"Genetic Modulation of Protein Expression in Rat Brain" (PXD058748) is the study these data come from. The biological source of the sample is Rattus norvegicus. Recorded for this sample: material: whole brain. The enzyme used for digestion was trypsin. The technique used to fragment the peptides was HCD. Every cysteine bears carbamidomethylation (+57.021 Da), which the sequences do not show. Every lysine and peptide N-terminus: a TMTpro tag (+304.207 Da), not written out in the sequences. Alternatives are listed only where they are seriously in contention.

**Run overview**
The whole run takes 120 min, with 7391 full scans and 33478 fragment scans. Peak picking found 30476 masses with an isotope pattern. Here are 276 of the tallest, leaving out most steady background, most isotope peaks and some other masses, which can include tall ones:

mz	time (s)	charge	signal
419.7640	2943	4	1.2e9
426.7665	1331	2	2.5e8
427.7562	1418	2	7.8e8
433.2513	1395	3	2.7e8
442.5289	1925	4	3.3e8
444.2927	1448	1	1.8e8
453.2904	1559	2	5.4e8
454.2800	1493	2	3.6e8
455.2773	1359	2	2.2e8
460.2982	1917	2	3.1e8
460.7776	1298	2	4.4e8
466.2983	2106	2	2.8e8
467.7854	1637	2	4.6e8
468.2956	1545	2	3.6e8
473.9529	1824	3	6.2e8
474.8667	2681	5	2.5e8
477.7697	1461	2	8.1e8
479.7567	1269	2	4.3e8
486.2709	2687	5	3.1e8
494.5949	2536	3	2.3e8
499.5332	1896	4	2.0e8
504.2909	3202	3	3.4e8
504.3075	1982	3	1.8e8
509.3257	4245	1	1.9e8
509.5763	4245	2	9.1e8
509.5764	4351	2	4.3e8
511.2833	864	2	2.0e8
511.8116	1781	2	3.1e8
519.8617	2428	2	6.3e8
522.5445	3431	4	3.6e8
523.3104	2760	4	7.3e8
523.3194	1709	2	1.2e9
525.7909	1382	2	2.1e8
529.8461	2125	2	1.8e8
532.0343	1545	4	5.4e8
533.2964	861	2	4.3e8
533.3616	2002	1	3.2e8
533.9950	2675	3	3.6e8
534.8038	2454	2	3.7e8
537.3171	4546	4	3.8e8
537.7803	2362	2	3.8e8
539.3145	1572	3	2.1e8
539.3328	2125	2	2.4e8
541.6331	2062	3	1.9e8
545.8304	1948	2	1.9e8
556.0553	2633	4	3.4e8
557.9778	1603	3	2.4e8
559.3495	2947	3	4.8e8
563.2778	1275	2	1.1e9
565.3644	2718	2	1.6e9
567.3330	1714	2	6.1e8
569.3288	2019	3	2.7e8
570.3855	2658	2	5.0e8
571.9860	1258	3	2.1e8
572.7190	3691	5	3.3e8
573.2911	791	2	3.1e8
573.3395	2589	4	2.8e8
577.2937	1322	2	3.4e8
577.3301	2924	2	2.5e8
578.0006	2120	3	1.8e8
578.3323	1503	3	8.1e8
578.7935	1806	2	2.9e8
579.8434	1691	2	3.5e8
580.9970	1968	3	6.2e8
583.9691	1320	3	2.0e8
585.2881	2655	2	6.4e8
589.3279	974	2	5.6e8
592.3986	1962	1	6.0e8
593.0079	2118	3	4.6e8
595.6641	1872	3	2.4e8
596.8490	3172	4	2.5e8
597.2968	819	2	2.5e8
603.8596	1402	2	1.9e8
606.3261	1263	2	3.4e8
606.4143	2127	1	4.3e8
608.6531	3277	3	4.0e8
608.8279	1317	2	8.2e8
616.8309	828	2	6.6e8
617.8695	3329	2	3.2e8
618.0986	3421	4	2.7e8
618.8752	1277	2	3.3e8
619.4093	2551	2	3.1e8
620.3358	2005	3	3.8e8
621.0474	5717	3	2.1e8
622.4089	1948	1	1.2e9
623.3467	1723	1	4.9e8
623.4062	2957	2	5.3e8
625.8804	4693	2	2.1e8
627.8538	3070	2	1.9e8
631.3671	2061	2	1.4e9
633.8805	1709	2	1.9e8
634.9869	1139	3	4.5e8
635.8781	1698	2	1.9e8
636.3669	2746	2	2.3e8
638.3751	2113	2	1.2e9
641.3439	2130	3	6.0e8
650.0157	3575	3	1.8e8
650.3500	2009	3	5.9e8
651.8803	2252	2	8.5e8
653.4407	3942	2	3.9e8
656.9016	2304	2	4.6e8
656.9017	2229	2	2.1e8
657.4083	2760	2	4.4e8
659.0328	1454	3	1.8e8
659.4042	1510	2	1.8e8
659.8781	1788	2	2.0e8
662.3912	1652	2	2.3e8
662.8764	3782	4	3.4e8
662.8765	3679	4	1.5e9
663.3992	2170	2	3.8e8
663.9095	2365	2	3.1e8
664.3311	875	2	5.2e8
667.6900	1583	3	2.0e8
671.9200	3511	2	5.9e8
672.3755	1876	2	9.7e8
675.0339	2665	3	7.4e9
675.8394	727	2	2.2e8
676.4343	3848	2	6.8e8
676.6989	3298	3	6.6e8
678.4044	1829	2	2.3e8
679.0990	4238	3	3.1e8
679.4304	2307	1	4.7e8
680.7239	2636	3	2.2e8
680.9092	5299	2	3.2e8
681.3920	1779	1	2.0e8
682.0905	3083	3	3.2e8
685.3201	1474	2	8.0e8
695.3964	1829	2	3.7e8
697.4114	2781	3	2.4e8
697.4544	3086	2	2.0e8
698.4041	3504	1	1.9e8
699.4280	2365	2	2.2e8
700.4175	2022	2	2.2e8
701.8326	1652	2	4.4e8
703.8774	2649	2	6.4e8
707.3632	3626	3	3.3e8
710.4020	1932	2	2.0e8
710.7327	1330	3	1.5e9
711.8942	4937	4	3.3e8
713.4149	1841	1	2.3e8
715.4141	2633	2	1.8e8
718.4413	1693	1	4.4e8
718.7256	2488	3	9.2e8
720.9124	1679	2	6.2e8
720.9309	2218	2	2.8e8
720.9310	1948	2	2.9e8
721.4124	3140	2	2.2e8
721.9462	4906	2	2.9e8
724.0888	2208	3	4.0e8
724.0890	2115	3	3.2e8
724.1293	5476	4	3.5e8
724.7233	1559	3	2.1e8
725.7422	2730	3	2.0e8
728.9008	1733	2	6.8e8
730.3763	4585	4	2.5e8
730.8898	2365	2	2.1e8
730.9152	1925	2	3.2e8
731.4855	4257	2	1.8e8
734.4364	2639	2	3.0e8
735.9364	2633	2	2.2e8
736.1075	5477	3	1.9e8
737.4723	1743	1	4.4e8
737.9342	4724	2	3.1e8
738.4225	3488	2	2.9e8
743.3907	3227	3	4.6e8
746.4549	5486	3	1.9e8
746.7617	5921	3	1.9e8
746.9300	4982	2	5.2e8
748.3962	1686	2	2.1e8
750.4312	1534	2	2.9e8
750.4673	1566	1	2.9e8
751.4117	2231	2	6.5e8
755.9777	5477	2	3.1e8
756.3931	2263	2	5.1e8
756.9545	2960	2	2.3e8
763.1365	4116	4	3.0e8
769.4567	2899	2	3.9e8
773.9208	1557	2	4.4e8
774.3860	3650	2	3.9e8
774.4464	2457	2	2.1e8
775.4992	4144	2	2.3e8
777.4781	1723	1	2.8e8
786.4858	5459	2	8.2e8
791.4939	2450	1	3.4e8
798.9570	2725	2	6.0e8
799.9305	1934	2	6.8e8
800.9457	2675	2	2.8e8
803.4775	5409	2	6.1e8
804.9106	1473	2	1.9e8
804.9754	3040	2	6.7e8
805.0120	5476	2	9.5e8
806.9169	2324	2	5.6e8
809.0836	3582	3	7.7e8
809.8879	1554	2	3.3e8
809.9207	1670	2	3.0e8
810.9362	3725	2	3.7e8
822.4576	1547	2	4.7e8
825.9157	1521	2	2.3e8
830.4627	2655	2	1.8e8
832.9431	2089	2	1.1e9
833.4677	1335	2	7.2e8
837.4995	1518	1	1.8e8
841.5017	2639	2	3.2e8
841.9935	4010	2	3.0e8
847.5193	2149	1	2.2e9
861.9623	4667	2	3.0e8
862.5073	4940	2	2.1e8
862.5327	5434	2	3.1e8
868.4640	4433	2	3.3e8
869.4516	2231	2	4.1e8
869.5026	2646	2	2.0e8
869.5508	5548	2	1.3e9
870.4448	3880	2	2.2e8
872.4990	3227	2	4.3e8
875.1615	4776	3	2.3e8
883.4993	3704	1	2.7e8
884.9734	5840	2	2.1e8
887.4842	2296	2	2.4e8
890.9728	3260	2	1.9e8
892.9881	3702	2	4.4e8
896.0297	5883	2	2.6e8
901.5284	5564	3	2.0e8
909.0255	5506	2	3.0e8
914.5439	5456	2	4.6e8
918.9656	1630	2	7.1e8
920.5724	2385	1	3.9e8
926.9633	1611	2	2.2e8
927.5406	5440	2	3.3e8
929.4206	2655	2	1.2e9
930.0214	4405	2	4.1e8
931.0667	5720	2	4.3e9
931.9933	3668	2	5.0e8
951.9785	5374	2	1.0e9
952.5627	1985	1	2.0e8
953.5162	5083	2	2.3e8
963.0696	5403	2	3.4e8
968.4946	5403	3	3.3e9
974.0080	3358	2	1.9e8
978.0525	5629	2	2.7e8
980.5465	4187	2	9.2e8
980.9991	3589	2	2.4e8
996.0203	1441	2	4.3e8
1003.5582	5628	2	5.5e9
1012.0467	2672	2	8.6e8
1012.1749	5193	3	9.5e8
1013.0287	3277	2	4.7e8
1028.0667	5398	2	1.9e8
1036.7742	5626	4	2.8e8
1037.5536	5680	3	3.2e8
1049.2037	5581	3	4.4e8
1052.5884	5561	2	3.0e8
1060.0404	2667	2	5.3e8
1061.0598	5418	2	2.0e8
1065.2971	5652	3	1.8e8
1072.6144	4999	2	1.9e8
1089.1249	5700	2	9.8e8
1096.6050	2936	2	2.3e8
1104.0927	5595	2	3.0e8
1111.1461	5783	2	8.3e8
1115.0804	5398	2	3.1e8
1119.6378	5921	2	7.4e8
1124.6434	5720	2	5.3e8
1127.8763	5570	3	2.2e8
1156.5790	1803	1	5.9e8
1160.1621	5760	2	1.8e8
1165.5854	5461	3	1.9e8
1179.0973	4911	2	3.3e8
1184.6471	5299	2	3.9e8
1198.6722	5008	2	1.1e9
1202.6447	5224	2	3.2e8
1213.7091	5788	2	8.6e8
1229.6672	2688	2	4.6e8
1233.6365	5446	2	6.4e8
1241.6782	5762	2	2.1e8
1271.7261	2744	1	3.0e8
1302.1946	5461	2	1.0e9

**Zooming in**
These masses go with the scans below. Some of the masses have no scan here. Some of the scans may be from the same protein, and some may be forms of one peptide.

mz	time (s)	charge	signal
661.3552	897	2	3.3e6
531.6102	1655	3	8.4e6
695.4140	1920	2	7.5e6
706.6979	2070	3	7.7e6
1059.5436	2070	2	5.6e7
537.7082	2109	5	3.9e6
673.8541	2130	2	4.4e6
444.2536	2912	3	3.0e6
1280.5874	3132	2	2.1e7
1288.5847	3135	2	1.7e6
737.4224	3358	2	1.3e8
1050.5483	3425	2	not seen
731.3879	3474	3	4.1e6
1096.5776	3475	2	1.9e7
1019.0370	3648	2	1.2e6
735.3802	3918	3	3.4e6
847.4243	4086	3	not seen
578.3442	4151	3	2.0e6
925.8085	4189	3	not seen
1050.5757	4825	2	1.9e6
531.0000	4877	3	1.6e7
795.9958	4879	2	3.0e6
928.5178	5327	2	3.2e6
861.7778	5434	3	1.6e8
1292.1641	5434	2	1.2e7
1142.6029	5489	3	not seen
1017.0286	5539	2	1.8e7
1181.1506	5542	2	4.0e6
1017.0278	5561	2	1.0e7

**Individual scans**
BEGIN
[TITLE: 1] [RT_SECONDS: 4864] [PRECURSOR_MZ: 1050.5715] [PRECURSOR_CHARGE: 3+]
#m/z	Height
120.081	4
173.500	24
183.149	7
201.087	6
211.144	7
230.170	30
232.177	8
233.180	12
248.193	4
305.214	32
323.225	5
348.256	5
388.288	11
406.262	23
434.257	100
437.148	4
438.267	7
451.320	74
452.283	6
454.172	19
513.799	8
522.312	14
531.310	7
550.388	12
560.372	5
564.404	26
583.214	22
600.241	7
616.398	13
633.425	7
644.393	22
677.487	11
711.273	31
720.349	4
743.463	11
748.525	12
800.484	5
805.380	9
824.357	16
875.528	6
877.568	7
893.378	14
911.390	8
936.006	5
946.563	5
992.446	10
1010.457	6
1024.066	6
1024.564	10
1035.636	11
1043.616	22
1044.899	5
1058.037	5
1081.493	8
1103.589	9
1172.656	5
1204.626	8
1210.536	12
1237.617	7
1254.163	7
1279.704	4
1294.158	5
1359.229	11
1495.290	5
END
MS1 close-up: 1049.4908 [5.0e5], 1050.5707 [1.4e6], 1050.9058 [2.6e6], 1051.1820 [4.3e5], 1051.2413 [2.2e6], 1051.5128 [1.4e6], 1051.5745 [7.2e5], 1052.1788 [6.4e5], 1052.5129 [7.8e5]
Top hit: EPIVGSTDYGKDEDSAEALLK
Confidence: confident, 99%
What each peak is:
183.149  internal PI-CO
201.087  internal AE
211.144  internal PI
305.214  tag ion
406.262  a1+
434.257  b1+
451.320  y1+
531.310  b2+
564.404  y2+
616.398  a3+
644.393  b3+
677.487  y3+
743.463  b4+
748.525  y4+
800.484  b5+
877.568  y5+
936.006  b12++
1024.066  y13++
1024.564  y13++ iso1
1035.636  y7+
1044.899  p-NH3+++
1058.037  b14++
1103.589  b8+
1279.704  y9+

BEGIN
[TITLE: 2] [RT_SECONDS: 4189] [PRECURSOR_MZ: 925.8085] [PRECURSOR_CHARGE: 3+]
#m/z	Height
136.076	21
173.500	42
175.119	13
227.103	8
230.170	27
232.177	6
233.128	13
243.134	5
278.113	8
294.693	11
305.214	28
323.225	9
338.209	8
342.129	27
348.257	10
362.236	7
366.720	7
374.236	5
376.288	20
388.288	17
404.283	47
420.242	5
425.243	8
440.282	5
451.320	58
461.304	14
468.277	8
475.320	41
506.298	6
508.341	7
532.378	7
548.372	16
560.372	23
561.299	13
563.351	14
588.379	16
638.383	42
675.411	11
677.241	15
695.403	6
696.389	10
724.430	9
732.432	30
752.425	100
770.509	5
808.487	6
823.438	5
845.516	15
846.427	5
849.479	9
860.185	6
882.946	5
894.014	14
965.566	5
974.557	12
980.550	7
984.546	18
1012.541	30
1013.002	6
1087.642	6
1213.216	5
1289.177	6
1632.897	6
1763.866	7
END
Top hit: VAYNPYPEDYGDIEIGSHK
Confidence: confident, 99%
What each peak is:
136.076  immonium Y
227.103  internal PE
243.134  internal IE
278.113  internal YN
294.693  y2++
305.214  tag ion
338.209  y3++
342.129  internal PED
366.720  y4++
376.288  a1+
404.283  b1+
451.320  y1+
475.320  b2+
588.379  y2+
638.383  b3+
675.411  y3+
677.241  internal PEDYGD
724.430  a4+
732.432  y4+
752.425  b4+
845.516  y5+
849.479  b5+
974.557  y6+
984.546  a6+
1012.541  b6+
1087.642  y7+
1763.866  y13+

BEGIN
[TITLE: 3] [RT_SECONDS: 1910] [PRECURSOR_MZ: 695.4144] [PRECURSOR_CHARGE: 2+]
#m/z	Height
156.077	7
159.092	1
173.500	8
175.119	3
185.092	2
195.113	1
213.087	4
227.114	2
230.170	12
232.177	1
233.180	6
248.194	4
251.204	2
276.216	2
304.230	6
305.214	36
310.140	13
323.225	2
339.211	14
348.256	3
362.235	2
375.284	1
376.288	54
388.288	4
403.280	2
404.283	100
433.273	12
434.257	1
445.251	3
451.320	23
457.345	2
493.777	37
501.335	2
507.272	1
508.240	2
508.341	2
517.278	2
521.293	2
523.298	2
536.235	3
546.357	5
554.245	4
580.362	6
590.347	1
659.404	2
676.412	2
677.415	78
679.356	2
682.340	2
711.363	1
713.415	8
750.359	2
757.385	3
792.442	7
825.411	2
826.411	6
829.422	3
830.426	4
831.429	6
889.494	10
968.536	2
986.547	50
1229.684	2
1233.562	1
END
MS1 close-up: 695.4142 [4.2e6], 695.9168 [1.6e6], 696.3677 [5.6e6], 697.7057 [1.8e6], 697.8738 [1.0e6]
Top hit: VPPDPEK
Confidence: confident, 98%
What each peak is:
185.092  internal PD-CO
195.113  internal PP
213.087  internal PD
305.214  tag ion
310.140  internal PPD
376.288  a1+
404.283  b1+
445.251  y5++
451.320  y1+
493.777  y6++
501.335  b2+
536.235  internal PPDPE
580.362  y2+
659.404  y3-H2O+
677.415  y3+
713.415  b4+
792.442  y4+
889.494  y5+
968.536  y6-H2O+
986.547  y6+

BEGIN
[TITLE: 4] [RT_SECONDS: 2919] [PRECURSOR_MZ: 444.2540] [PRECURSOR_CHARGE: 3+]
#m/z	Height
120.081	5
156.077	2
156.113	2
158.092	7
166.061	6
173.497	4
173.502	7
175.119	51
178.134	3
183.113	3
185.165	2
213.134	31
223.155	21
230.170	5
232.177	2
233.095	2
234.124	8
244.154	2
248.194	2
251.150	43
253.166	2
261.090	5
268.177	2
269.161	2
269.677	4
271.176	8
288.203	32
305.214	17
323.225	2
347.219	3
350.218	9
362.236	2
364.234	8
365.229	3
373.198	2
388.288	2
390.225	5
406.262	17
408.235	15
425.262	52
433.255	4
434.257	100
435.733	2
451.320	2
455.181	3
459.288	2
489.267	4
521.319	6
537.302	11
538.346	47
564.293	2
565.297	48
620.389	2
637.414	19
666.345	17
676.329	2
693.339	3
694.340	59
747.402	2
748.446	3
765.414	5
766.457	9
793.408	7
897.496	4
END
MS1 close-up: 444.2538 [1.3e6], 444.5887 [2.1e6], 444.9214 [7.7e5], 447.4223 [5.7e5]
Top hit: EMEVLHLR
Confidence: confident, 99%
What each peak is:
158.092  y1-NH3+
175.119  y1+
213.134  y3++
223.155  internal LH-CO
233.095  internal ME-CO
251.150  internal LH
261.090  internal ME
269.677  y4++
271.176  y2-NH3+
288.203  y2+
305.214  tag ion
350.218  internal VLH
364.234  internal LHL
406.262  a1+
408.235  y3-NH3+
425.262  y3+
434.257  b1+
521.319  y4-NH3+
537.302  a2+
538.346  y4+
565.297  b2+
620.389  y5-NH3+
637.414  y5+
666.345  a3+
676.329  b3-H2O+
694.340  b3+
748.446  y6-H2O+
765.414  a4+
766.457  y6+
793.408  b4+
897.496  y7+

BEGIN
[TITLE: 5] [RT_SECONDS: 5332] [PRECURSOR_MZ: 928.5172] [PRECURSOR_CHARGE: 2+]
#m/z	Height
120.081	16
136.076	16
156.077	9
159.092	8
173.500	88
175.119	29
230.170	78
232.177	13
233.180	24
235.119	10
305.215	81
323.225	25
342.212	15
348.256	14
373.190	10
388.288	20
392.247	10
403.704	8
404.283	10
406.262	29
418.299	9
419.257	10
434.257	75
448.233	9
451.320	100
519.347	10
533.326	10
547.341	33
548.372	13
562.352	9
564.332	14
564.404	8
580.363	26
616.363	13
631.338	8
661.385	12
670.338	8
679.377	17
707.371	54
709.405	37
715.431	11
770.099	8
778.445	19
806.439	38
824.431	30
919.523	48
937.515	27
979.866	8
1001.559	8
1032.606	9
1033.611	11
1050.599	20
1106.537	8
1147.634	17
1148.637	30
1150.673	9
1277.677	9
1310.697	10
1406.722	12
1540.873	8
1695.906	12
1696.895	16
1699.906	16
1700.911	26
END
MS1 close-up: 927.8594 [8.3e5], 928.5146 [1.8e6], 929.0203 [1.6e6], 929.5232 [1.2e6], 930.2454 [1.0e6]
Top hit: ELCVLLDEEK
Confidence: confident, 99%
What each peak is:
305.215  tag ion
373.190  internal LCV
406.262  a1+
434.257  b1+
451.320  y1+
519.347  a2+
547.341  b2+
562.352  y2-H2O+
580.363  y2+
679.377  a3+
707.371  b3+
709.405  y3+
778.445  a4+
806.439  b4+
824.431  y4+
919.523  b5+
937.515  y5+
1032.606  b6+
1033.611  b6+ iso1
1050.599  y6+
1147.634  b7+

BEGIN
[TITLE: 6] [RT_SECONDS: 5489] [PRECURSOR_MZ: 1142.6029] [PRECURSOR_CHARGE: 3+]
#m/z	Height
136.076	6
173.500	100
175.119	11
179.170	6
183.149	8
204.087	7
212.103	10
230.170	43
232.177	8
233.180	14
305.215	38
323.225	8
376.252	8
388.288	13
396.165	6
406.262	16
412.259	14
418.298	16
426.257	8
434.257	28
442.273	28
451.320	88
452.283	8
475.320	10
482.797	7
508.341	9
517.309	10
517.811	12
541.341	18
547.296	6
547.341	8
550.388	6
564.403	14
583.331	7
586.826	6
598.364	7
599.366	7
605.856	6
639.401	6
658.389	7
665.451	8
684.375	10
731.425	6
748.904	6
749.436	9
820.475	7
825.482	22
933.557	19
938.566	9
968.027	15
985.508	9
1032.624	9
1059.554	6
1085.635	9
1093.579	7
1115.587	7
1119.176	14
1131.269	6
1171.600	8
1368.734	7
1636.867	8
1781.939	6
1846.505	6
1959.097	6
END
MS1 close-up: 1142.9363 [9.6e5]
Top hit: HVGPGVLSMANAGPNTNGSQFFICTIK
Confidence: fairly confident, 90%
What each peak is:
212.103  internal GPG
305.215  tag ion
426.257  b6++
442.273  b1+
451.320  y1+
482.797  b7++
517.309  b8-H2O++
517.811  b8-H2O++ iso1
541.341  b2+
564.403  y2+
598.364  b3+
665.451  y3+
684.375  b11++
825.482  y4+
938.566  y5+
985.508  y15-H2O++
1085.635  y6+

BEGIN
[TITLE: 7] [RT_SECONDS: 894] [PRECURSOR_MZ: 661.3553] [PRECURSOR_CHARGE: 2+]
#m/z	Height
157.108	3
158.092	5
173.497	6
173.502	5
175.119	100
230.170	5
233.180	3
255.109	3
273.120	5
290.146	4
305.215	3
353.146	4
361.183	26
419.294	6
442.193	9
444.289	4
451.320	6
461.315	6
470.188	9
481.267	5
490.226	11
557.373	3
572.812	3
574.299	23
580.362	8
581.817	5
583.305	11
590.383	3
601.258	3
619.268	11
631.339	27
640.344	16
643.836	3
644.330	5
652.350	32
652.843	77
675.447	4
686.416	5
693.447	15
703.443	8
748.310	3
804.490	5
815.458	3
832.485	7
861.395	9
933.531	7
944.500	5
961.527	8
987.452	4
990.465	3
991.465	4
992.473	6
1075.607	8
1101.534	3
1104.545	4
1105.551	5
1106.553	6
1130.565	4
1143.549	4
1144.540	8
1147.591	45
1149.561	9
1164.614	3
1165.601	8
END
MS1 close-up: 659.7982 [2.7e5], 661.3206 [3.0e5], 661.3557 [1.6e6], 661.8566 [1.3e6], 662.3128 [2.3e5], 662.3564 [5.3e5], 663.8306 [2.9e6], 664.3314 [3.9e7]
Top hit: RLEEEADR
Confidence: confident, 99%
What each peak is:
157.108  y1-H2O+
158.092  y1-NH3+
175.119  y1+
273.120  y2-NH3+
290.146  y2+
305.215  tag ion
361.183  y3+
461.315  b1+
481.267  b5++
490.226  y4+
557.373  b2-NH3+
574.299  b7++
601.258  y5-H2O+
619.268  y5+
652.350  p-H2O++
652.843  p-NH3++
675.447  a3+
686.416  b3-NH3+
703.443  b3+
748.310  y6+
804.490  a4+
815.458  b4-NH3+
832.485  b4+
861.395  y7+
933.531  a5+
944.500  b5-NH3+
961.527  b5+
1130.565  b7-NH3+
1147.591  b7+

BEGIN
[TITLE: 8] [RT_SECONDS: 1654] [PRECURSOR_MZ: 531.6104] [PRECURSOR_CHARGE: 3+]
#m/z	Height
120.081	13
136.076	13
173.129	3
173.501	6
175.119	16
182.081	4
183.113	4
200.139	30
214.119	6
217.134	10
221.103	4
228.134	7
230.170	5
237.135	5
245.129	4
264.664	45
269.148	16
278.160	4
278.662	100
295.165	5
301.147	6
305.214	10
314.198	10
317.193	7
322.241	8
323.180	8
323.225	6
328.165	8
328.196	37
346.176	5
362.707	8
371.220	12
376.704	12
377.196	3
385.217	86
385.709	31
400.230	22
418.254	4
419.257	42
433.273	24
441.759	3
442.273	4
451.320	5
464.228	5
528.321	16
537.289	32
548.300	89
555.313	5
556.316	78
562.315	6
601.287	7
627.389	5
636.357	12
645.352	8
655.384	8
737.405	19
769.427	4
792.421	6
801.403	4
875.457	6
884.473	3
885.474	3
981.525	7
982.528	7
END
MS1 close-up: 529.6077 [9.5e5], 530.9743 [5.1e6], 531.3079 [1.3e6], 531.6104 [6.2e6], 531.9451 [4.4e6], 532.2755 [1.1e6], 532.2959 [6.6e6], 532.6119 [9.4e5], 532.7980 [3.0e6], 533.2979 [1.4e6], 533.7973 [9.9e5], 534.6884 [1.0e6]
Top hit: QDPFTVHM[Oxidation]AAR
Confidence: confident, 99%
What each peak is:
120.081  immonium F
175.119  y1+
269.148  y5-CH4SO++
301.147  y5++
305.214  tag ion
317.193  y3+
400.230  y4-CH4SO+
433.273  b1+
464.228  y4+
537.289  y5-CH4SO+
548.300  b2+
601.287  y5+
636.357  y6-CH4SO+
645.352  b3+
737.405  y7-CH4SO+
792.421  b4+
801.403  y7+
875.457  b5-H2O+
884.473  y8-CH4SO+
885.474  y8-CH4SO+ iso1
981.525  y9-CH4SO+
982.528  y9-CH4SO+ iso1

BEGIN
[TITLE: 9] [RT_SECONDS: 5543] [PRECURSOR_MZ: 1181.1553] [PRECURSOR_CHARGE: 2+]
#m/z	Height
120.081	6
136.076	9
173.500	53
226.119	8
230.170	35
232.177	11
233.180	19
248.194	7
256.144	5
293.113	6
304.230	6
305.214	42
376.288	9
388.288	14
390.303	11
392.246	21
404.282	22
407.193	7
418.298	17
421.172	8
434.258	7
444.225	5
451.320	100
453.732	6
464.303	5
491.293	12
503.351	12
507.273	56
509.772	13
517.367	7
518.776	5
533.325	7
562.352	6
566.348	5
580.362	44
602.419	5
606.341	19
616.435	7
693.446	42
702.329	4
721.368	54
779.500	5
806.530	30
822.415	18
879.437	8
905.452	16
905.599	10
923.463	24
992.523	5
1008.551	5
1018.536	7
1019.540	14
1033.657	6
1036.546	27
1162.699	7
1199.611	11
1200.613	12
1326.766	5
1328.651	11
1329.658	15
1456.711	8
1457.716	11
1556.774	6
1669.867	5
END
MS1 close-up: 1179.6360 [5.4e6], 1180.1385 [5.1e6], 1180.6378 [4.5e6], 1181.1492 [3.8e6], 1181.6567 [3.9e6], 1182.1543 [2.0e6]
Top hit: SDVDTTLYEQVLLEK
Confidence: confident, 99%
What each peak is:
136.076  immonium Y
293.113  internal YE
305.214  tag ion
392.246  b1+
421.172  internal YEQ
451.320  y1+
507.273  b2+
562.352  y2-H2O+
580.362  y2+
606.341  b3+
693.446  y3+
721.368  b4+
806.530  y4+
822.415  b5+
905.452  b6-H2O+
905.599  y5+
923.463  b6+
1008.551  a7+
1018.536  b7-H2O+
1033.657  y6+
1036.546  b7+
1162.699  y7+
1199.611  b8+
1200.613  b8+ iso1
1328.651  b9+
1329.658  b9+ iso1
1456.711  b10+
1457.716  b10+ iso1

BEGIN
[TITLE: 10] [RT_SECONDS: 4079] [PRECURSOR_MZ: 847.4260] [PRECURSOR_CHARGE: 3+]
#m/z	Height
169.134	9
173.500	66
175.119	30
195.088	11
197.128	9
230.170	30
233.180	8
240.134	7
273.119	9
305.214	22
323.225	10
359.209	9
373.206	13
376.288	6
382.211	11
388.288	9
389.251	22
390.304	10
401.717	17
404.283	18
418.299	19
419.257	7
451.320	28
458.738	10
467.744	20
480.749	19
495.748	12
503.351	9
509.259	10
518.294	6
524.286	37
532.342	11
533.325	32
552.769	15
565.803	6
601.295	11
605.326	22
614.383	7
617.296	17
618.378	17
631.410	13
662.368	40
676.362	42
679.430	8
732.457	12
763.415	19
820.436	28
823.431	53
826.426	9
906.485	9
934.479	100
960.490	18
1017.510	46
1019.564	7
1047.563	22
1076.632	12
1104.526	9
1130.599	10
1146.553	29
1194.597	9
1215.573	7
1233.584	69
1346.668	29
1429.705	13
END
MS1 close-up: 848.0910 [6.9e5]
Top hit: LDETGNLM[Oxidation]ISEGHFASETIR
Confidence: confident, 99%
What each peak is:
175.119  y1+
195.088  internal GH
273.119  internal TGN
305.214  tag ion
389.251  y3+
390.304  a1+
418.299  b1+
480.749  y8++
509.259  y9++
518.294  y4+
533.325  b2+
605.326  y5+
617.296  y11++
662.368  b3+
676.362  y6+
763.415  b4+
820.436  b5+
823.431  y7+
906.485  a6+
934.479  b6+
960.490  y8+
1017.510  y9+
1019.564  a7+
1047.563  b7+
1130.599  b8-CH4SO+
1146.553  y10+
1194.597  b8+
1215.573  y11-H2O+
1233.584  y11+
1346.668  y12+
1429.705  y13-CH4SO+

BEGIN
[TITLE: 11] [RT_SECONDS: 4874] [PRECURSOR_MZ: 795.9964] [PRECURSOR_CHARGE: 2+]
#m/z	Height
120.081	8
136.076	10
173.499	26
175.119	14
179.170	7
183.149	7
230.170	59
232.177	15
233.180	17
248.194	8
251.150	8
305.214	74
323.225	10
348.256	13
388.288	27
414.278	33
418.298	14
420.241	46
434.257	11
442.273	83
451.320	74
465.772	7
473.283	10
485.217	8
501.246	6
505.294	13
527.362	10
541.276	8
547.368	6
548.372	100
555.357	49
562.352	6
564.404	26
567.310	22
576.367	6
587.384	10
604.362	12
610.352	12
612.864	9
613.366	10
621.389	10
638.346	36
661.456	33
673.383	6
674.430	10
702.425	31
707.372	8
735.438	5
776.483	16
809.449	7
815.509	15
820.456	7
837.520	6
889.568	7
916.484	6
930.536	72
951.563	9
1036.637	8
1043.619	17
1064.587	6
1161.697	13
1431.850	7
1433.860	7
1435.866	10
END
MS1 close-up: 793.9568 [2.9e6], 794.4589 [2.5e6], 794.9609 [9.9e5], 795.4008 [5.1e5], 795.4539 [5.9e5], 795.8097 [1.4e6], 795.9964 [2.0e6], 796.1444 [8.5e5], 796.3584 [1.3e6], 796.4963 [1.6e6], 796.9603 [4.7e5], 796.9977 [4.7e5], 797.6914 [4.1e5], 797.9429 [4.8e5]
Top hit: HLFLDLPK
Confidence: confident, 99%
What each peak is:
120.081  immonium F
305.214  tag ion
414.278  a1+
442.273  b1+
451.320  y1+
465.772  b5++
527.362  a2+
548.372  y2+
555.357  b2+
661.456  y3+
674.430  a3+
702.425  b3+
776.483  y4+
815.509  b4+
889.568  y5+
930.536  b5+
1036.637  y6+
1043.619  b6+
Apparently also in the isolation window: DFAPGKPLNCIIK (3+, m/z 795.81): y2+ 564.404, b2+ 567.310, b3+ 638.346, y4+ 837.520, y5+ 951.563, y7+ 1161.697

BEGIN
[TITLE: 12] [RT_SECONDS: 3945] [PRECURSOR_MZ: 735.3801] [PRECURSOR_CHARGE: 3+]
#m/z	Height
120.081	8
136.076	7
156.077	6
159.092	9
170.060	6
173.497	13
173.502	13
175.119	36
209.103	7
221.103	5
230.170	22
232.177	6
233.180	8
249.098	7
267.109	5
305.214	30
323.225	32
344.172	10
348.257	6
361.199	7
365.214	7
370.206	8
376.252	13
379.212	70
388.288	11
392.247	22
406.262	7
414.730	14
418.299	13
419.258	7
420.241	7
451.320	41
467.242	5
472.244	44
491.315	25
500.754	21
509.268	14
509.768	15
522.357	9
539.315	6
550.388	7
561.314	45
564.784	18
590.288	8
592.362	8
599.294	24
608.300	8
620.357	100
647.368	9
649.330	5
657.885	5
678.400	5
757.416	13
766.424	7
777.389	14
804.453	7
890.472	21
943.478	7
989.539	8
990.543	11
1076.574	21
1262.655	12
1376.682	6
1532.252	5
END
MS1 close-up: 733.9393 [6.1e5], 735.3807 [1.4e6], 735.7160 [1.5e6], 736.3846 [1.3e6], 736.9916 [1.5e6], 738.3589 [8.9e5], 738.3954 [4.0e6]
Top hit: SVEHADGQSVLTDSLWR
Confidence: confident, 99%
What each peak is:
159.092  immonium W
175.119  y1+
209.103  internal HA
249.098  internal EH-H2O
267.109  internal EH
305.214  tag ion
344.172  y2-NH3+
361.199  y2+
370.206  b4-H2O++
379.212  b4++
392.247  b1+
414.730  b5++
472.244  b6++
491.315  b2+
500.754  b7++
561.314  y4+
564.784  b8++
592.362  a3+
599.294  b9-H2O++
608.300  b9++
620.357  b3+
757.416  b4+
777.389  y6+
890.472  y7+
943.478  b6+
989.539  y8+
1076.574  y9+
1376.682  y12+

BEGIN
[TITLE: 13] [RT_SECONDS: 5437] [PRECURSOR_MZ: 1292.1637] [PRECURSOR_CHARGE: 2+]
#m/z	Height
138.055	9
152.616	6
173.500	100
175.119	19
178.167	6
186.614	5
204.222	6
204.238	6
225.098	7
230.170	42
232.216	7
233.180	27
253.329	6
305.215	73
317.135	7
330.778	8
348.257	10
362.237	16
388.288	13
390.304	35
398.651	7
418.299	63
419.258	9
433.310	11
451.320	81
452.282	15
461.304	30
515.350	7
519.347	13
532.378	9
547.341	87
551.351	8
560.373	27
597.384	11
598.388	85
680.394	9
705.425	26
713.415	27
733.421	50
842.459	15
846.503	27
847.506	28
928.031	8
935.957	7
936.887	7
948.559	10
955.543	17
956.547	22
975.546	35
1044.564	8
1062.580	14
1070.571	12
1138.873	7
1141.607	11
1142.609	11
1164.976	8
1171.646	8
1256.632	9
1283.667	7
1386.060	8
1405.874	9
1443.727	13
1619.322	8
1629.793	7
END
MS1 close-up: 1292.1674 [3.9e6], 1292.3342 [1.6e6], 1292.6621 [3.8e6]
Top hit: IEWLESHQDADIEDFK
Confidence: confident, 99%
What each peak is:
225.098  internal SH
305.215  tag ion
390.304  a1+
418.299  b1+
433.310  y1-H2O+
451.320  y1+
519.347  a2+
547.341  b2+
598.388  y2+
705.425  a3+
713.415  y3+
733.421  b3+
842.459  y4+
846.503  b4+
847.506  b4+ iso1
935.957  b13++
955.543  y5+
975.546  b5+
1044.564  b6-H2O+
1062.580  b6+
1070.571  y6+
1141.607  y7+
1142.609  y7+ iso1
1256.632  y8+

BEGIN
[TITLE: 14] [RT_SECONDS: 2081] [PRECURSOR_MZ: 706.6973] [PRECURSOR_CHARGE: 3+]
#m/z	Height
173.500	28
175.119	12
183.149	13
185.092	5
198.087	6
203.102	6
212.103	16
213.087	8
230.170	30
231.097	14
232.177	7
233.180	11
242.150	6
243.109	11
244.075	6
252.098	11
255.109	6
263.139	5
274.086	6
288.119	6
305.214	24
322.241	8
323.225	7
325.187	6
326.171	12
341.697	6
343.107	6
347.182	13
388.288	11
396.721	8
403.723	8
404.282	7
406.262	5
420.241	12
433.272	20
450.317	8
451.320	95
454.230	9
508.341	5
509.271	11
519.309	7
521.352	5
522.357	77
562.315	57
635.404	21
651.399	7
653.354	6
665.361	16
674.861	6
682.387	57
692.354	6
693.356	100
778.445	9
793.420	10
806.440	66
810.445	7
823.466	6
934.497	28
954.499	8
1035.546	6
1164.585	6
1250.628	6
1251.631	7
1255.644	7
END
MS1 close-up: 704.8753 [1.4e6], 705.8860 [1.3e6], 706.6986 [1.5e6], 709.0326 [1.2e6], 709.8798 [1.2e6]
Top hit: QEMLQTEGSQCAK
Confidence: confident, 99%
What each peak is:
203.102  internal TE-CO
213.087  internal TE-H2O
231.097  internal TE
242.150  internal LQ
288.119  internal TEG
305.214  tag ion
341.697  y3++
433.272  b1+
451.320  y1+
522.357  y2+
562.315  b2+
665.361  a3+
682.387  y3+
693.356  b3+
778.445  a4+
793.420  y4-NH3+
806.440  b4+
810.445  y4+
934.497  b5+
954.499  y6+
1035.546  b6+
1164.585  b7+

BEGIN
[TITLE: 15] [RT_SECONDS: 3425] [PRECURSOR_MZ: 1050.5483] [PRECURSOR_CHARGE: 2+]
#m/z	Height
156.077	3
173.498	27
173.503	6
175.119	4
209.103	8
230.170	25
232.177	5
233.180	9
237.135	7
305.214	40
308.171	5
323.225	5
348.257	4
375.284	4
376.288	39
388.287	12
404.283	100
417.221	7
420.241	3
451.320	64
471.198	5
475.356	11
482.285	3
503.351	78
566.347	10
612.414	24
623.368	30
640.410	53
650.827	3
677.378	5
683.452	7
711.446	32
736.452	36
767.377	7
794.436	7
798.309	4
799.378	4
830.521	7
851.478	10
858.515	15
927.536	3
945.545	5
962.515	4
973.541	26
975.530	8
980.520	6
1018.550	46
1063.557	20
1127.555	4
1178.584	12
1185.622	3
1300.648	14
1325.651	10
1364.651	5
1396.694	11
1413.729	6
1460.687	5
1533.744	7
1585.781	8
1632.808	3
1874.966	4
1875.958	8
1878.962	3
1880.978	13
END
Top hit: VVHAFDM[Oxidation]EDLGDK
Confidence: confident, 99%
What each peak is:
209.103  internal HA
237.135  internal VH
305.214  tag ion
308.171  internal VHA
376.288  a1+
404.283  b1+
451.320  y1+
471.198  internal HAFD
475.356  a2+
503.351  b2+
566.347  y2+
612.414  a3+
623.368  y3+
640.410  b3+
683.452  a4+
711.446  b4+
736.452  y4+
767.377  y11-CH4SO++
799.378  y11++
830.521  a5+
851.478  y5+
858.515  b5+
945.545  a6+
962.515  y6-H2O+
973.541  b6+
980.520  y6+
1018.550  p-CH4SO++
1063.557  y7-CH4SO+
1127.555  y7+
1178.584  y8-CH4SO+
1185.622  b8-CH4SO+
1300.648  b9-CH4SO+
1325.651  y9-CH4SO+
1364.651  b9+
1396.694  y10-CH4SO+
1413.729  b10-CH4SO+
1460.687  y10+
1533.744  y11-CH4SO+
1585.781  b12-CH4SO+
1632.808  y12-CH4SO+

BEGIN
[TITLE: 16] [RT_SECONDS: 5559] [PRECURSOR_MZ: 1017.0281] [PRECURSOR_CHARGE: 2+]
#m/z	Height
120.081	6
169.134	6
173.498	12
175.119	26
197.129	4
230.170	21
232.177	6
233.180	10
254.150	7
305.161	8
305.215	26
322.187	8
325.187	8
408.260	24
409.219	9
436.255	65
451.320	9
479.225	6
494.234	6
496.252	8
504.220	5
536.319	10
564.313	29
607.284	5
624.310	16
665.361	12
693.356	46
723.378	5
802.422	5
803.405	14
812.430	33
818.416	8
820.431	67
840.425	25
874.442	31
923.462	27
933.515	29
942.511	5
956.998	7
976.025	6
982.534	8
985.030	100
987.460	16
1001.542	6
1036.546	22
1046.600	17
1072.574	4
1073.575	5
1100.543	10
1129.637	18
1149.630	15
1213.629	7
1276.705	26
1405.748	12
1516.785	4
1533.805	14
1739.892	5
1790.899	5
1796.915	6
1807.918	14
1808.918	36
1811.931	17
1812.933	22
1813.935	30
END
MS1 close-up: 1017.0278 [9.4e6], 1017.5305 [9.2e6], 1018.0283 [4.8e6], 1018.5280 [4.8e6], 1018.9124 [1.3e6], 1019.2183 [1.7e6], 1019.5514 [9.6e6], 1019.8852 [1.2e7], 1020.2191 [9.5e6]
Top hit: MQEFM[Oxidation]ILPVGASSFR
Confidence: confident, 99%
What each peak is:
120.081  immonium F
169.134  internal PV-CO
175.119  y1+
197.129  internal PV
254.150  internal PVG
305.161  y2-NH3+
305.215  tag ion
322.187  y2+
325.187  internal PVGA
408.260  a1+
409.219  y3+
436.255  b1+
479.225  y4-NH3+
496.252  y4+
536.319  a2+
564.313  b2+
607.284  y6-NH3+
624.310  y6+
665.361  a3+
693.356  b3+
723.378  y7+
802.422  y8-H2O+
803.405  y8-NH3+
812.430  a4+
820.431  y8+
840.425  b4+
923.462  b5-CH4SO+
933.515  y9+
985.030  p-CH4SO++
987.460  b5+
1036.546  b6-CH4SO+
1046.600  y10+
1100.543  b6+
1129.637  y11-CH4SO+
1149.630  b7-CH4SO+
1213.629  b7+
1276.705  y12-CH4SO+
1405.748  y13-CH4SO+
1533.805  y14-CH4SO+

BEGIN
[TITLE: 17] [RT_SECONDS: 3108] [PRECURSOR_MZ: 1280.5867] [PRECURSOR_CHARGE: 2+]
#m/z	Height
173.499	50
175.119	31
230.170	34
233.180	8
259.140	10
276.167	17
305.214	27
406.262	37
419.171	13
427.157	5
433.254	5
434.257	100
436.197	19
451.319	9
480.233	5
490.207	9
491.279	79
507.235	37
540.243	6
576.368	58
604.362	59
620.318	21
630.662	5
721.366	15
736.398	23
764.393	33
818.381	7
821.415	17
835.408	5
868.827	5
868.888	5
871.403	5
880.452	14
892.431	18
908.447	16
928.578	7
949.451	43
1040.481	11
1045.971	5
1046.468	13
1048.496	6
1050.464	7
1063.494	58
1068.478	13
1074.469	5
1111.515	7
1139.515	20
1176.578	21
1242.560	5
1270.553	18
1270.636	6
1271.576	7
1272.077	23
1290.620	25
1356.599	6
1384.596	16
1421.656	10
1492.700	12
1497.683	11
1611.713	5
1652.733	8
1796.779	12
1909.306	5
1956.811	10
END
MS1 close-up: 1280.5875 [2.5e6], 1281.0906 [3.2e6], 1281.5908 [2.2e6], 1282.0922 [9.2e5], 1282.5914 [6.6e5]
Top hit: EGICGSCAMNINGGNTLACTR
Confidence: confident, 99%
What each peak is:
175.119  y1+
259.140  y2-NH3+
276.167  y2+
305.214  tag ion
406.262  a1+
419.171  y3-NH3+
434.257  b1+
436.197  y3+
490.207  y4-NH3+
491.279  b2+
507.235  y4+
576.368  a3+
604.362  b3+
620.318  y5+
721.366  y6+
736.398  a4+
764.393  b4+
818.381  y7-NH3+
821.415  b5+
835.408  y7+
880.452  a6+
892.431  y8+
908.447  b6+
949.451  y9+
1040.481  a7+
1046.468  y10-NH3+
1050.464  b7-H2O+
1063.494  y10+
1068.478  b7+
1111.515  a8+
1139.515  b8+
1176.578  y11+
1242.560  a9+
1270.553  b9+
1271.576  p-H2O++
1272.077  p-NH3++
1290.620  y12+
1356.599  a10+
1384.596  b10+
1421.656  y13+
1492.700  y14+
1497.683  b11+
1611.713  b12+
1652.733  y15+
1796.779  y17+
1956.811  y18+

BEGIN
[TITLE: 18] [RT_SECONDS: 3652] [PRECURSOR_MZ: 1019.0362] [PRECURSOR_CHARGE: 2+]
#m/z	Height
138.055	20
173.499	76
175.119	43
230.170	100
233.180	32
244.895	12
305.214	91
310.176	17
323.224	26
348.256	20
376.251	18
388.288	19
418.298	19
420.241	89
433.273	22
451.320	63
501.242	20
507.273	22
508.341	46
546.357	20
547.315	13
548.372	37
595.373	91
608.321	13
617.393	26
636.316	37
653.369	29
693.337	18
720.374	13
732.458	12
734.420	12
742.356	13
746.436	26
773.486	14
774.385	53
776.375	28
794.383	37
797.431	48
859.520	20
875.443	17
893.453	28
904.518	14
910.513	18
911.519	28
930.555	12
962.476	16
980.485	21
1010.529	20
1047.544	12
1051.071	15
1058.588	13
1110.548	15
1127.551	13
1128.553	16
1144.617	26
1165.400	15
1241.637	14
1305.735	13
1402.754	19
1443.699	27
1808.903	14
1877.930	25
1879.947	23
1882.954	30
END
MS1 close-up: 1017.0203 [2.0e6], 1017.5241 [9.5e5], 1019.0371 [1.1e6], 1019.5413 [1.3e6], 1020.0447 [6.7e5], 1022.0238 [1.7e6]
Top hit: DSEGTVSFLSDSGK
Confidence: confident, 99%
What each peak is:
305.214  tag ion
420.241  b1+
451.320  y1+
507.273  b2+
508.341  y2+
595.373  y3+
608.321  a3+
636.316  b3+
693.337  b4+
776.375  b5-H2O+
794.383  b5+
797.431  y5+
875.443  b6-H2O+
893.453  b6+
910.513  y6+
962.476  b7-H2O+
980.485  b7+
1010.529  p-NH3++
1127.551  b8+
1128.553  b8+ iso1
1144.617  y8+

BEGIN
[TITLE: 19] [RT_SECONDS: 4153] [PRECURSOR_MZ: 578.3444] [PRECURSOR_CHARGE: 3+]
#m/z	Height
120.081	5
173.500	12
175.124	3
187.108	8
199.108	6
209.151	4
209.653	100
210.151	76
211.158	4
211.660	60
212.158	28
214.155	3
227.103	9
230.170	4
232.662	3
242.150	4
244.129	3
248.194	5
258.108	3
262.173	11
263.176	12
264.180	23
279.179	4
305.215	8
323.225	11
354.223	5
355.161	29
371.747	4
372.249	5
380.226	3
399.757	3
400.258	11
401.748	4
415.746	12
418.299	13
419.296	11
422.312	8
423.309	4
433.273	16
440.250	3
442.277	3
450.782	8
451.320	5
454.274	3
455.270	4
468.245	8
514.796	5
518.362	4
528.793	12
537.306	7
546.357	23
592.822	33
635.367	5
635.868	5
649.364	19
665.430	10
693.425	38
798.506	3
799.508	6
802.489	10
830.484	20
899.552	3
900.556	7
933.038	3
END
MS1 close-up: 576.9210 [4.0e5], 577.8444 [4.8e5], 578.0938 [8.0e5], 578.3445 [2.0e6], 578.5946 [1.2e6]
Top hit: LISSPTSLIDVGAR
Confidence: tentative, 45%
Other possibilities: something unlisted [tentative, 55%]
What each peak is:
175.124  y1+
415.746  y8++
418.299  b1+
514.796  y10++
592.822  y12-H2O++
649.364  y13-H2O++
830.484  y8+

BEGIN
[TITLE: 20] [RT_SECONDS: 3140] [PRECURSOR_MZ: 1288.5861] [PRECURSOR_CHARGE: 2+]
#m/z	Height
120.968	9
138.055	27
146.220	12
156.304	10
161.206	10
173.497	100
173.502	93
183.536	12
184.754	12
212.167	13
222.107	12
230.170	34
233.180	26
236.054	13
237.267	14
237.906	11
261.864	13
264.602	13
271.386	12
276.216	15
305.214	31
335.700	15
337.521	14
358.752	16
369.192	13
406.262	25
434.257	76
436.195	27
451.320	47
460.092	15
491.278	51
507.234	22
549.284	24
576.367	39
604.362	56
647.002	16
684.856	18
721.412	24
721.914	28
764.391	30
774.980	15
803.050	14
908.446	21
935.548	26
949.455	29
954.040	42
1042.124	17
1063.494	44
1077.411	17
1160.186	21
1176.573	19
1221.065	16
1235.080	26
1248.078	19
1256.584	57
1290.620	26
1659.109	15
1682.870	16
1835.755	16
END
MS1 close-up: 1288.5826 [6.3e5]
Against scan 17, this peptide measures about 16.00 Da heavier. The peaks in common include that scan's b4+, b6+, y3+, y4+, y9+, y10+, y11+ and y12+.
Top hit: EGICGSCAM[Oxidation]NINGGNTLACTR
Confidence: confident, 99%
What each peak is:
305.214  tag ion
406.262  a1+
434.257  b1+
436.195  y3+
491.278  b2+
507.234  y4+
576.367  a3+
604.362  b3+
764.391  b4+
908.446  b6+
949.455  y9+
1063.494  y10+
1176.573  y11+
1256.584  p-CH4SO++
1290.620  y12+

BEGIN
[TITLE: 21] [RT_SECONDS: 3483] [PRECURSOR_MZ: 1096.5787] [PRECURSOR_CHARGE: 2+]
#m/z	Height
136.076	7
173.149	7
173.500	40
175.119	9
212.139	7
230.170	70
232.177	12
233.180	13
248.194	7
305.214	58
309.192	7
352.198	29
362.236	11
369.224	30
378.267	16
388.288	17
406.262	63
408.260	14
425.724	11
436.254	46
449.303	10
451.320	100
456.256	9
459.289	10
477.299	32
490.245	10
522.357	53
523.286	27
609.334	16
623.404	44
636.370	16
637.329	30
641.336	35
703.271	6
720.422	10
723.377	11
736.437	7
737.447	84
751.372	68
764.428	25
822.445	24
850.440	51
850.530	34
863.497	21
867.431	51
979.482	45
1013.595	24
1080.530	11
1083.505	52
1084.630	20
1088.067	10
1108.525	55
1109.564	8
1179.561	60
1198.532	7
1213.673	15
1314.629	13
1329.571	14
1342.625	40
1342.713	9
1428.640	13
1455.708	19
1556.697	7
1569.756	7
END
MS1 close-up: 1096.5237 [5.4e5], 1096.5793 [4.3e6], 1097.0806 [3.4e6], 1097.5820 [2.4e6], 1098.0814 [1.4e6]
Top hit: TACNVEEAYINTAK
Confidence: confident, 99%
What each peak is:
136.076  immonium Y
305.214  tag ion
378.267  a1+
406.262  b1+
449.303  a2+
451.320  y1+
459.289  b2-H2O+
477.299  b2+
522.357  y2+
609.334  a3+
623.404  y3+
637.329  b3+
720.422  y4-NH3+
723.377  a4+
737.447  y4+
751.372  b4+
822.445  a5+
850.440  b5+
850.530  y5+
979.482  b6+
1013.595  y6+
1080.530  a7+
1084.630  y7+
1088.067  p-NH3++
1108.525  b7+
1179.561  b8+
1213.673  y8+
1314.629  a9+
1342.625  b9+
1342.713  y9+
1455.708  b10+
1569.756  b11+
Apparently also in the isolation window: MSLQVMDSEPEGQSPPR (2+, m/z 1096.54): y1+ 175.119, y3+ 369.224, y4+ 456.256, b2+ 523.286, b3+ 636.370, y6+ 641.336, b4+ 764.428, b5+ 863.497, y8+ 867.431, y10+ 1083.505, b7+ 1109.564, y11+ 1198.532, y12+ 1329.571, y13+ 1428.640, y14+ 1556.697

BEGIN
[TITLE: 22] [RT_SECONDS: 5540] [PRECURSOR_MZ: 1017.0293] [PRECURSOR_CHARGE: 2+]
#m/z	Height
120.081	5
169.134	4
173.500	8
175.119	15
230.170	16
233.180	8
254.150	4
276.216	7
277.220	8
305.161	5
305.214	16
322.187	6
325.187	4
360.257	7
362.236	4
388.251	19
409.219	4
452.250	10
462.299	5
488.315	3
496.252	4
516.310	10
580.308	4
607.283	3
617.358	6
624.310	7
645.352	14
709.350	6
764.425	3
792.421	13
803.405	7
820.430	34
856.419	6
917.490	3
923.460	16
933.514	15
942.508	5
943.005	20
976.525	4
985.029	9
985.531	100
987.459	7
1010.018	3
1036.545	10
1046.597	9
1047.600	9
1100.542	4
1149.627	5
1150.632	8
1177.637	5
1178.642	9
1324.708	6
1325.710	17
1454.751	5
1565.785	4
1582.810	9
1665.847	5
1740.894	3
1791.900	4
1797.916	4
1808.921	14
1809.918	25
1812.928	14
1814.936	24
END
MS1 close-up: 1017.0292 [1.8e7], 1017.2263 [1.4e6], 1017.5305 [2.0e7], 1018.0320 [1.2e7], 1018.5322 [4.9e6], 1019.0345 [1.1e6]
The same precursor as scan 16 and at about the same time. A modification may sit on another residue here, which would move the fragments between the two sites. Recurring here: that scan's y1+, y2+, y3+, y4+, y6+, y8+, y9+ and y10+.
Top hit: M[Oxidation]QEFMILPVGASSFR
Confidence: confident, 99%
What each peak is:
120.081  immonium F
175.119  y1+
254.150  internal PVG
305.161  y2-NH3+
305.214  tag ion
322.187  y2+
325.187  internal PVGA
409.219  y3+
452.250  b1+
496.252  y4+
516.310  b2-CH4SO+
580.308  b2+
607.283  y6-NH3+
624.310  y6+
645.352  b3-CH4SO+
709.350  b3+
792.421  b4-CH4SO+
803.405  y8-NH3+
820.430  y8+
856.419  b4+
923.460  b5-CH4SO+
933.514  y9+
985.029  p-CH4SO++
987.459  b5+
1036.545  b6-CH4SO+
1046.597  y10+
1047.600  y10+ iso1
1100.542  b6+
1149.627  b7-CH4SO+
1177.637  y11+
1324.708  y12+

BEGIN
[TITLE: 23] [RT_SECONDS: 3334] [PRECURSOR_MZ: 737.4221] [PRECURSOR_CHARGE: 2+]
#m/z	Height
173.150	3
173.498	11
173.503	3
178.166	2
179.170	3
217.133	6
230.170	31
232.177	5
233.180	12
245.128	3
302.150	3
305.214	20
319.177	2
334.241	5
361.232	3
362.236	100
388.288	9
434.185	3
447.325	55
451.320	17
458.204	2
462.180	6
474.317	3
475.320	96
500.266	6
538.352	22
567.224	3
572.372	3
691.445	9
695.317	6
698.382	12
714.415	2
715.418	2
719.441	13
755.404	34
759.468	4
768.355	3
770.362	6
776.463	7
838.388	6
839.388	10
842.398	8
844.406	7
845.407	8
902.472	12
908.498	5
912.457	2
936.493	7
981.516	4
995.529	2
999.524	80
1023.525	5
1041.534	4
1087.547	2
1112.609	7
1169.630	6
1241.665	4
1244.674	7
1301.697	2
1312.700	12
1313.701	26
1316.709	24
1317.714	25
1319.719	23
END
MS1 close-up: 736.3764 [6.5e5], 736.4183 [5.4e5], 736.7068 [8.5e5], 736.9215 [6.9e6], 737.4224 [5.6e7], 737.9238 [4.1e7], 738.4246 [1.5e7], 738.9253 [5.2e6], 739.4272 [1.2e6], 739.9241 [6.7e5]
Top hit: GLPFGCSK
Confidence: confident, 99%
What each peak is:
217.133  internal PF-CO
245.128  internal PF
302.150  internal PFG
305.214  tag ion
334.241  a1+
362.236  b1+
447.325  a2+
451.320  y1+
462.180  internal PFGC
475.320  b2+
500.266  y6++
538.352  y2+
572.372  b3+
691.445  a4+
698.382  y3+
719.441  b4+
755.404  y4+
776.463  b5+
902.472  y5+
908.498  a6+
936.493  b6+
981.516  y6-H2O+
995.529  a7+
999.524  y6+
1023.525  b7+
1112.609  y7+

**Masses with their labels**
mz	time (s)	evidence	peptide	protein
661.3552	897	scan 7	RLEEEADR	Cul4a
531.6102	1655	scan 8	QDPFTVHM[Oxidation]AAR	Atp6v1h
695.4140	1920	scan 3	VPPDPEK	Snx4
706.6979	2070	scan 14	QEMLQTEGSQCAK	Atp6v1h
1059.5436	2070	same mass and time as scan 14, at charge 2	QEMLQTEGSQCAK	Atp6v1h
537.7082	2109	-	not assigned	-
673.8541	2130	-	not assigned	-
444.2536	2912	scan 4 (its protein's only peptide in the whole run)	EMEVLHLR	Fgfr1 (rests on one peptide)
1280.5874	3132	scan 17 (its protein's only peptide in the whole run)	EGICGSCAMNINGGNTLACTR	Sdhb (rests on one peptide)
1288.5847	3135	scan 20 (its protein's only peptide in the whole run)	EGICGSCAM[Oxidation]NINGGNTLACTR	Sdhb (rests on one peptide)
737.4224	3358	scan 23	GLPFGCSK	Hnrnph1
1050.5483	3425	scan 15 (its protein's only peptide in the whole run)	VVHAFDM[Oxidation]EDLGDK	Cisd1 (rests on one peptide)
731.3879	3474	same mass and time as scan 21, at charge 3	TACNVEEAYINTAK	a variant or close relative of Rab2a
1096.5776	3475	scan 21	TACNVEEAYINTAK	a variant or close relative of Rab2a
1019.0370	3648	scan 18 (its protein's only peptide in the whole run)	DSEGTVSFLSDSGK	Pde5a (rests on one peptide)
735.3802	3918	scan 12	SVEHADGQSVLTDSLWR	Snx4
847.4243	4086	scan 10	LDETGNLM[Oxidation]ISEGHFASETIR	Sptan1
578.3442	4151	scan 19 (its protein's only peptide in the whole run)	LISSPTSLIDVGAR (only a guess)	Sbf2, if the peptide is right (rests on one peptide)
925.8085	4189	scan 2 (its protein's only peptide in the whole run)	VAYNPYPEDYGDIEIGSHK	Irs2 (rests on one peptide)
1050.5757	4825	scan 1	EPIVGSTDYGKDEDSAEALLK	Sptan1
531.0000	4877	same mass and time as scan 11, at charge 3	HLFLDLPK	Mars1
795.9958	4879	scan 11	HLFLDLPK	Mars1
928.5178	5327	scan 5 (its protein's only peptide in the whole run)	ELCVLLDEEK	Ccdc85a (rests on one peptide)
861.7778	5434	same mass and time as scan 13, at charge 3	IEWLESHQDADIEDFK	Hspa5
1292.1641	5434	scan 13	IEWLESHQDADIEDFK	Hspa5
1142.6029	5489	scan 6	HVGPGVLSMANAGPNTNGSQFFICTIK	Ppif
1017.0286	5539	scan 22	M[Oxidation]QEFMILPVGASSFR	Eno1
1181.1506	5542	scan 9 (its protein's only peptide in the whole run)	SDVDTTLYEQVLLEK	Ano10 (rests on one peptide)
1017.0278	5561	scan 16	MQEFM[Oxidation]ILPVGASSFR	Eno1

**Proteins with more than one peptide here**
- Scans 1 and 10: 2 peptides of Spectrin alpha chain, non-erythrocytic 1 (Sptan1, P16086). These scans cover residues 102-121 and 910-930 of its 2472 residues.
- Scans 3 and 12: 2 peptides of Sorting nexin-4 (Snx4, A0A8I6AAD8). These scans cover residues 4-10 and 89-105 of its 461 residues.
- Scans 8 and 14: 2 peptides of V-type proton ATPase subunit H (Atp6v1h, A0A8I5ZWI2). These scans cover residues 63-75 and 133-143 of its 491 residues.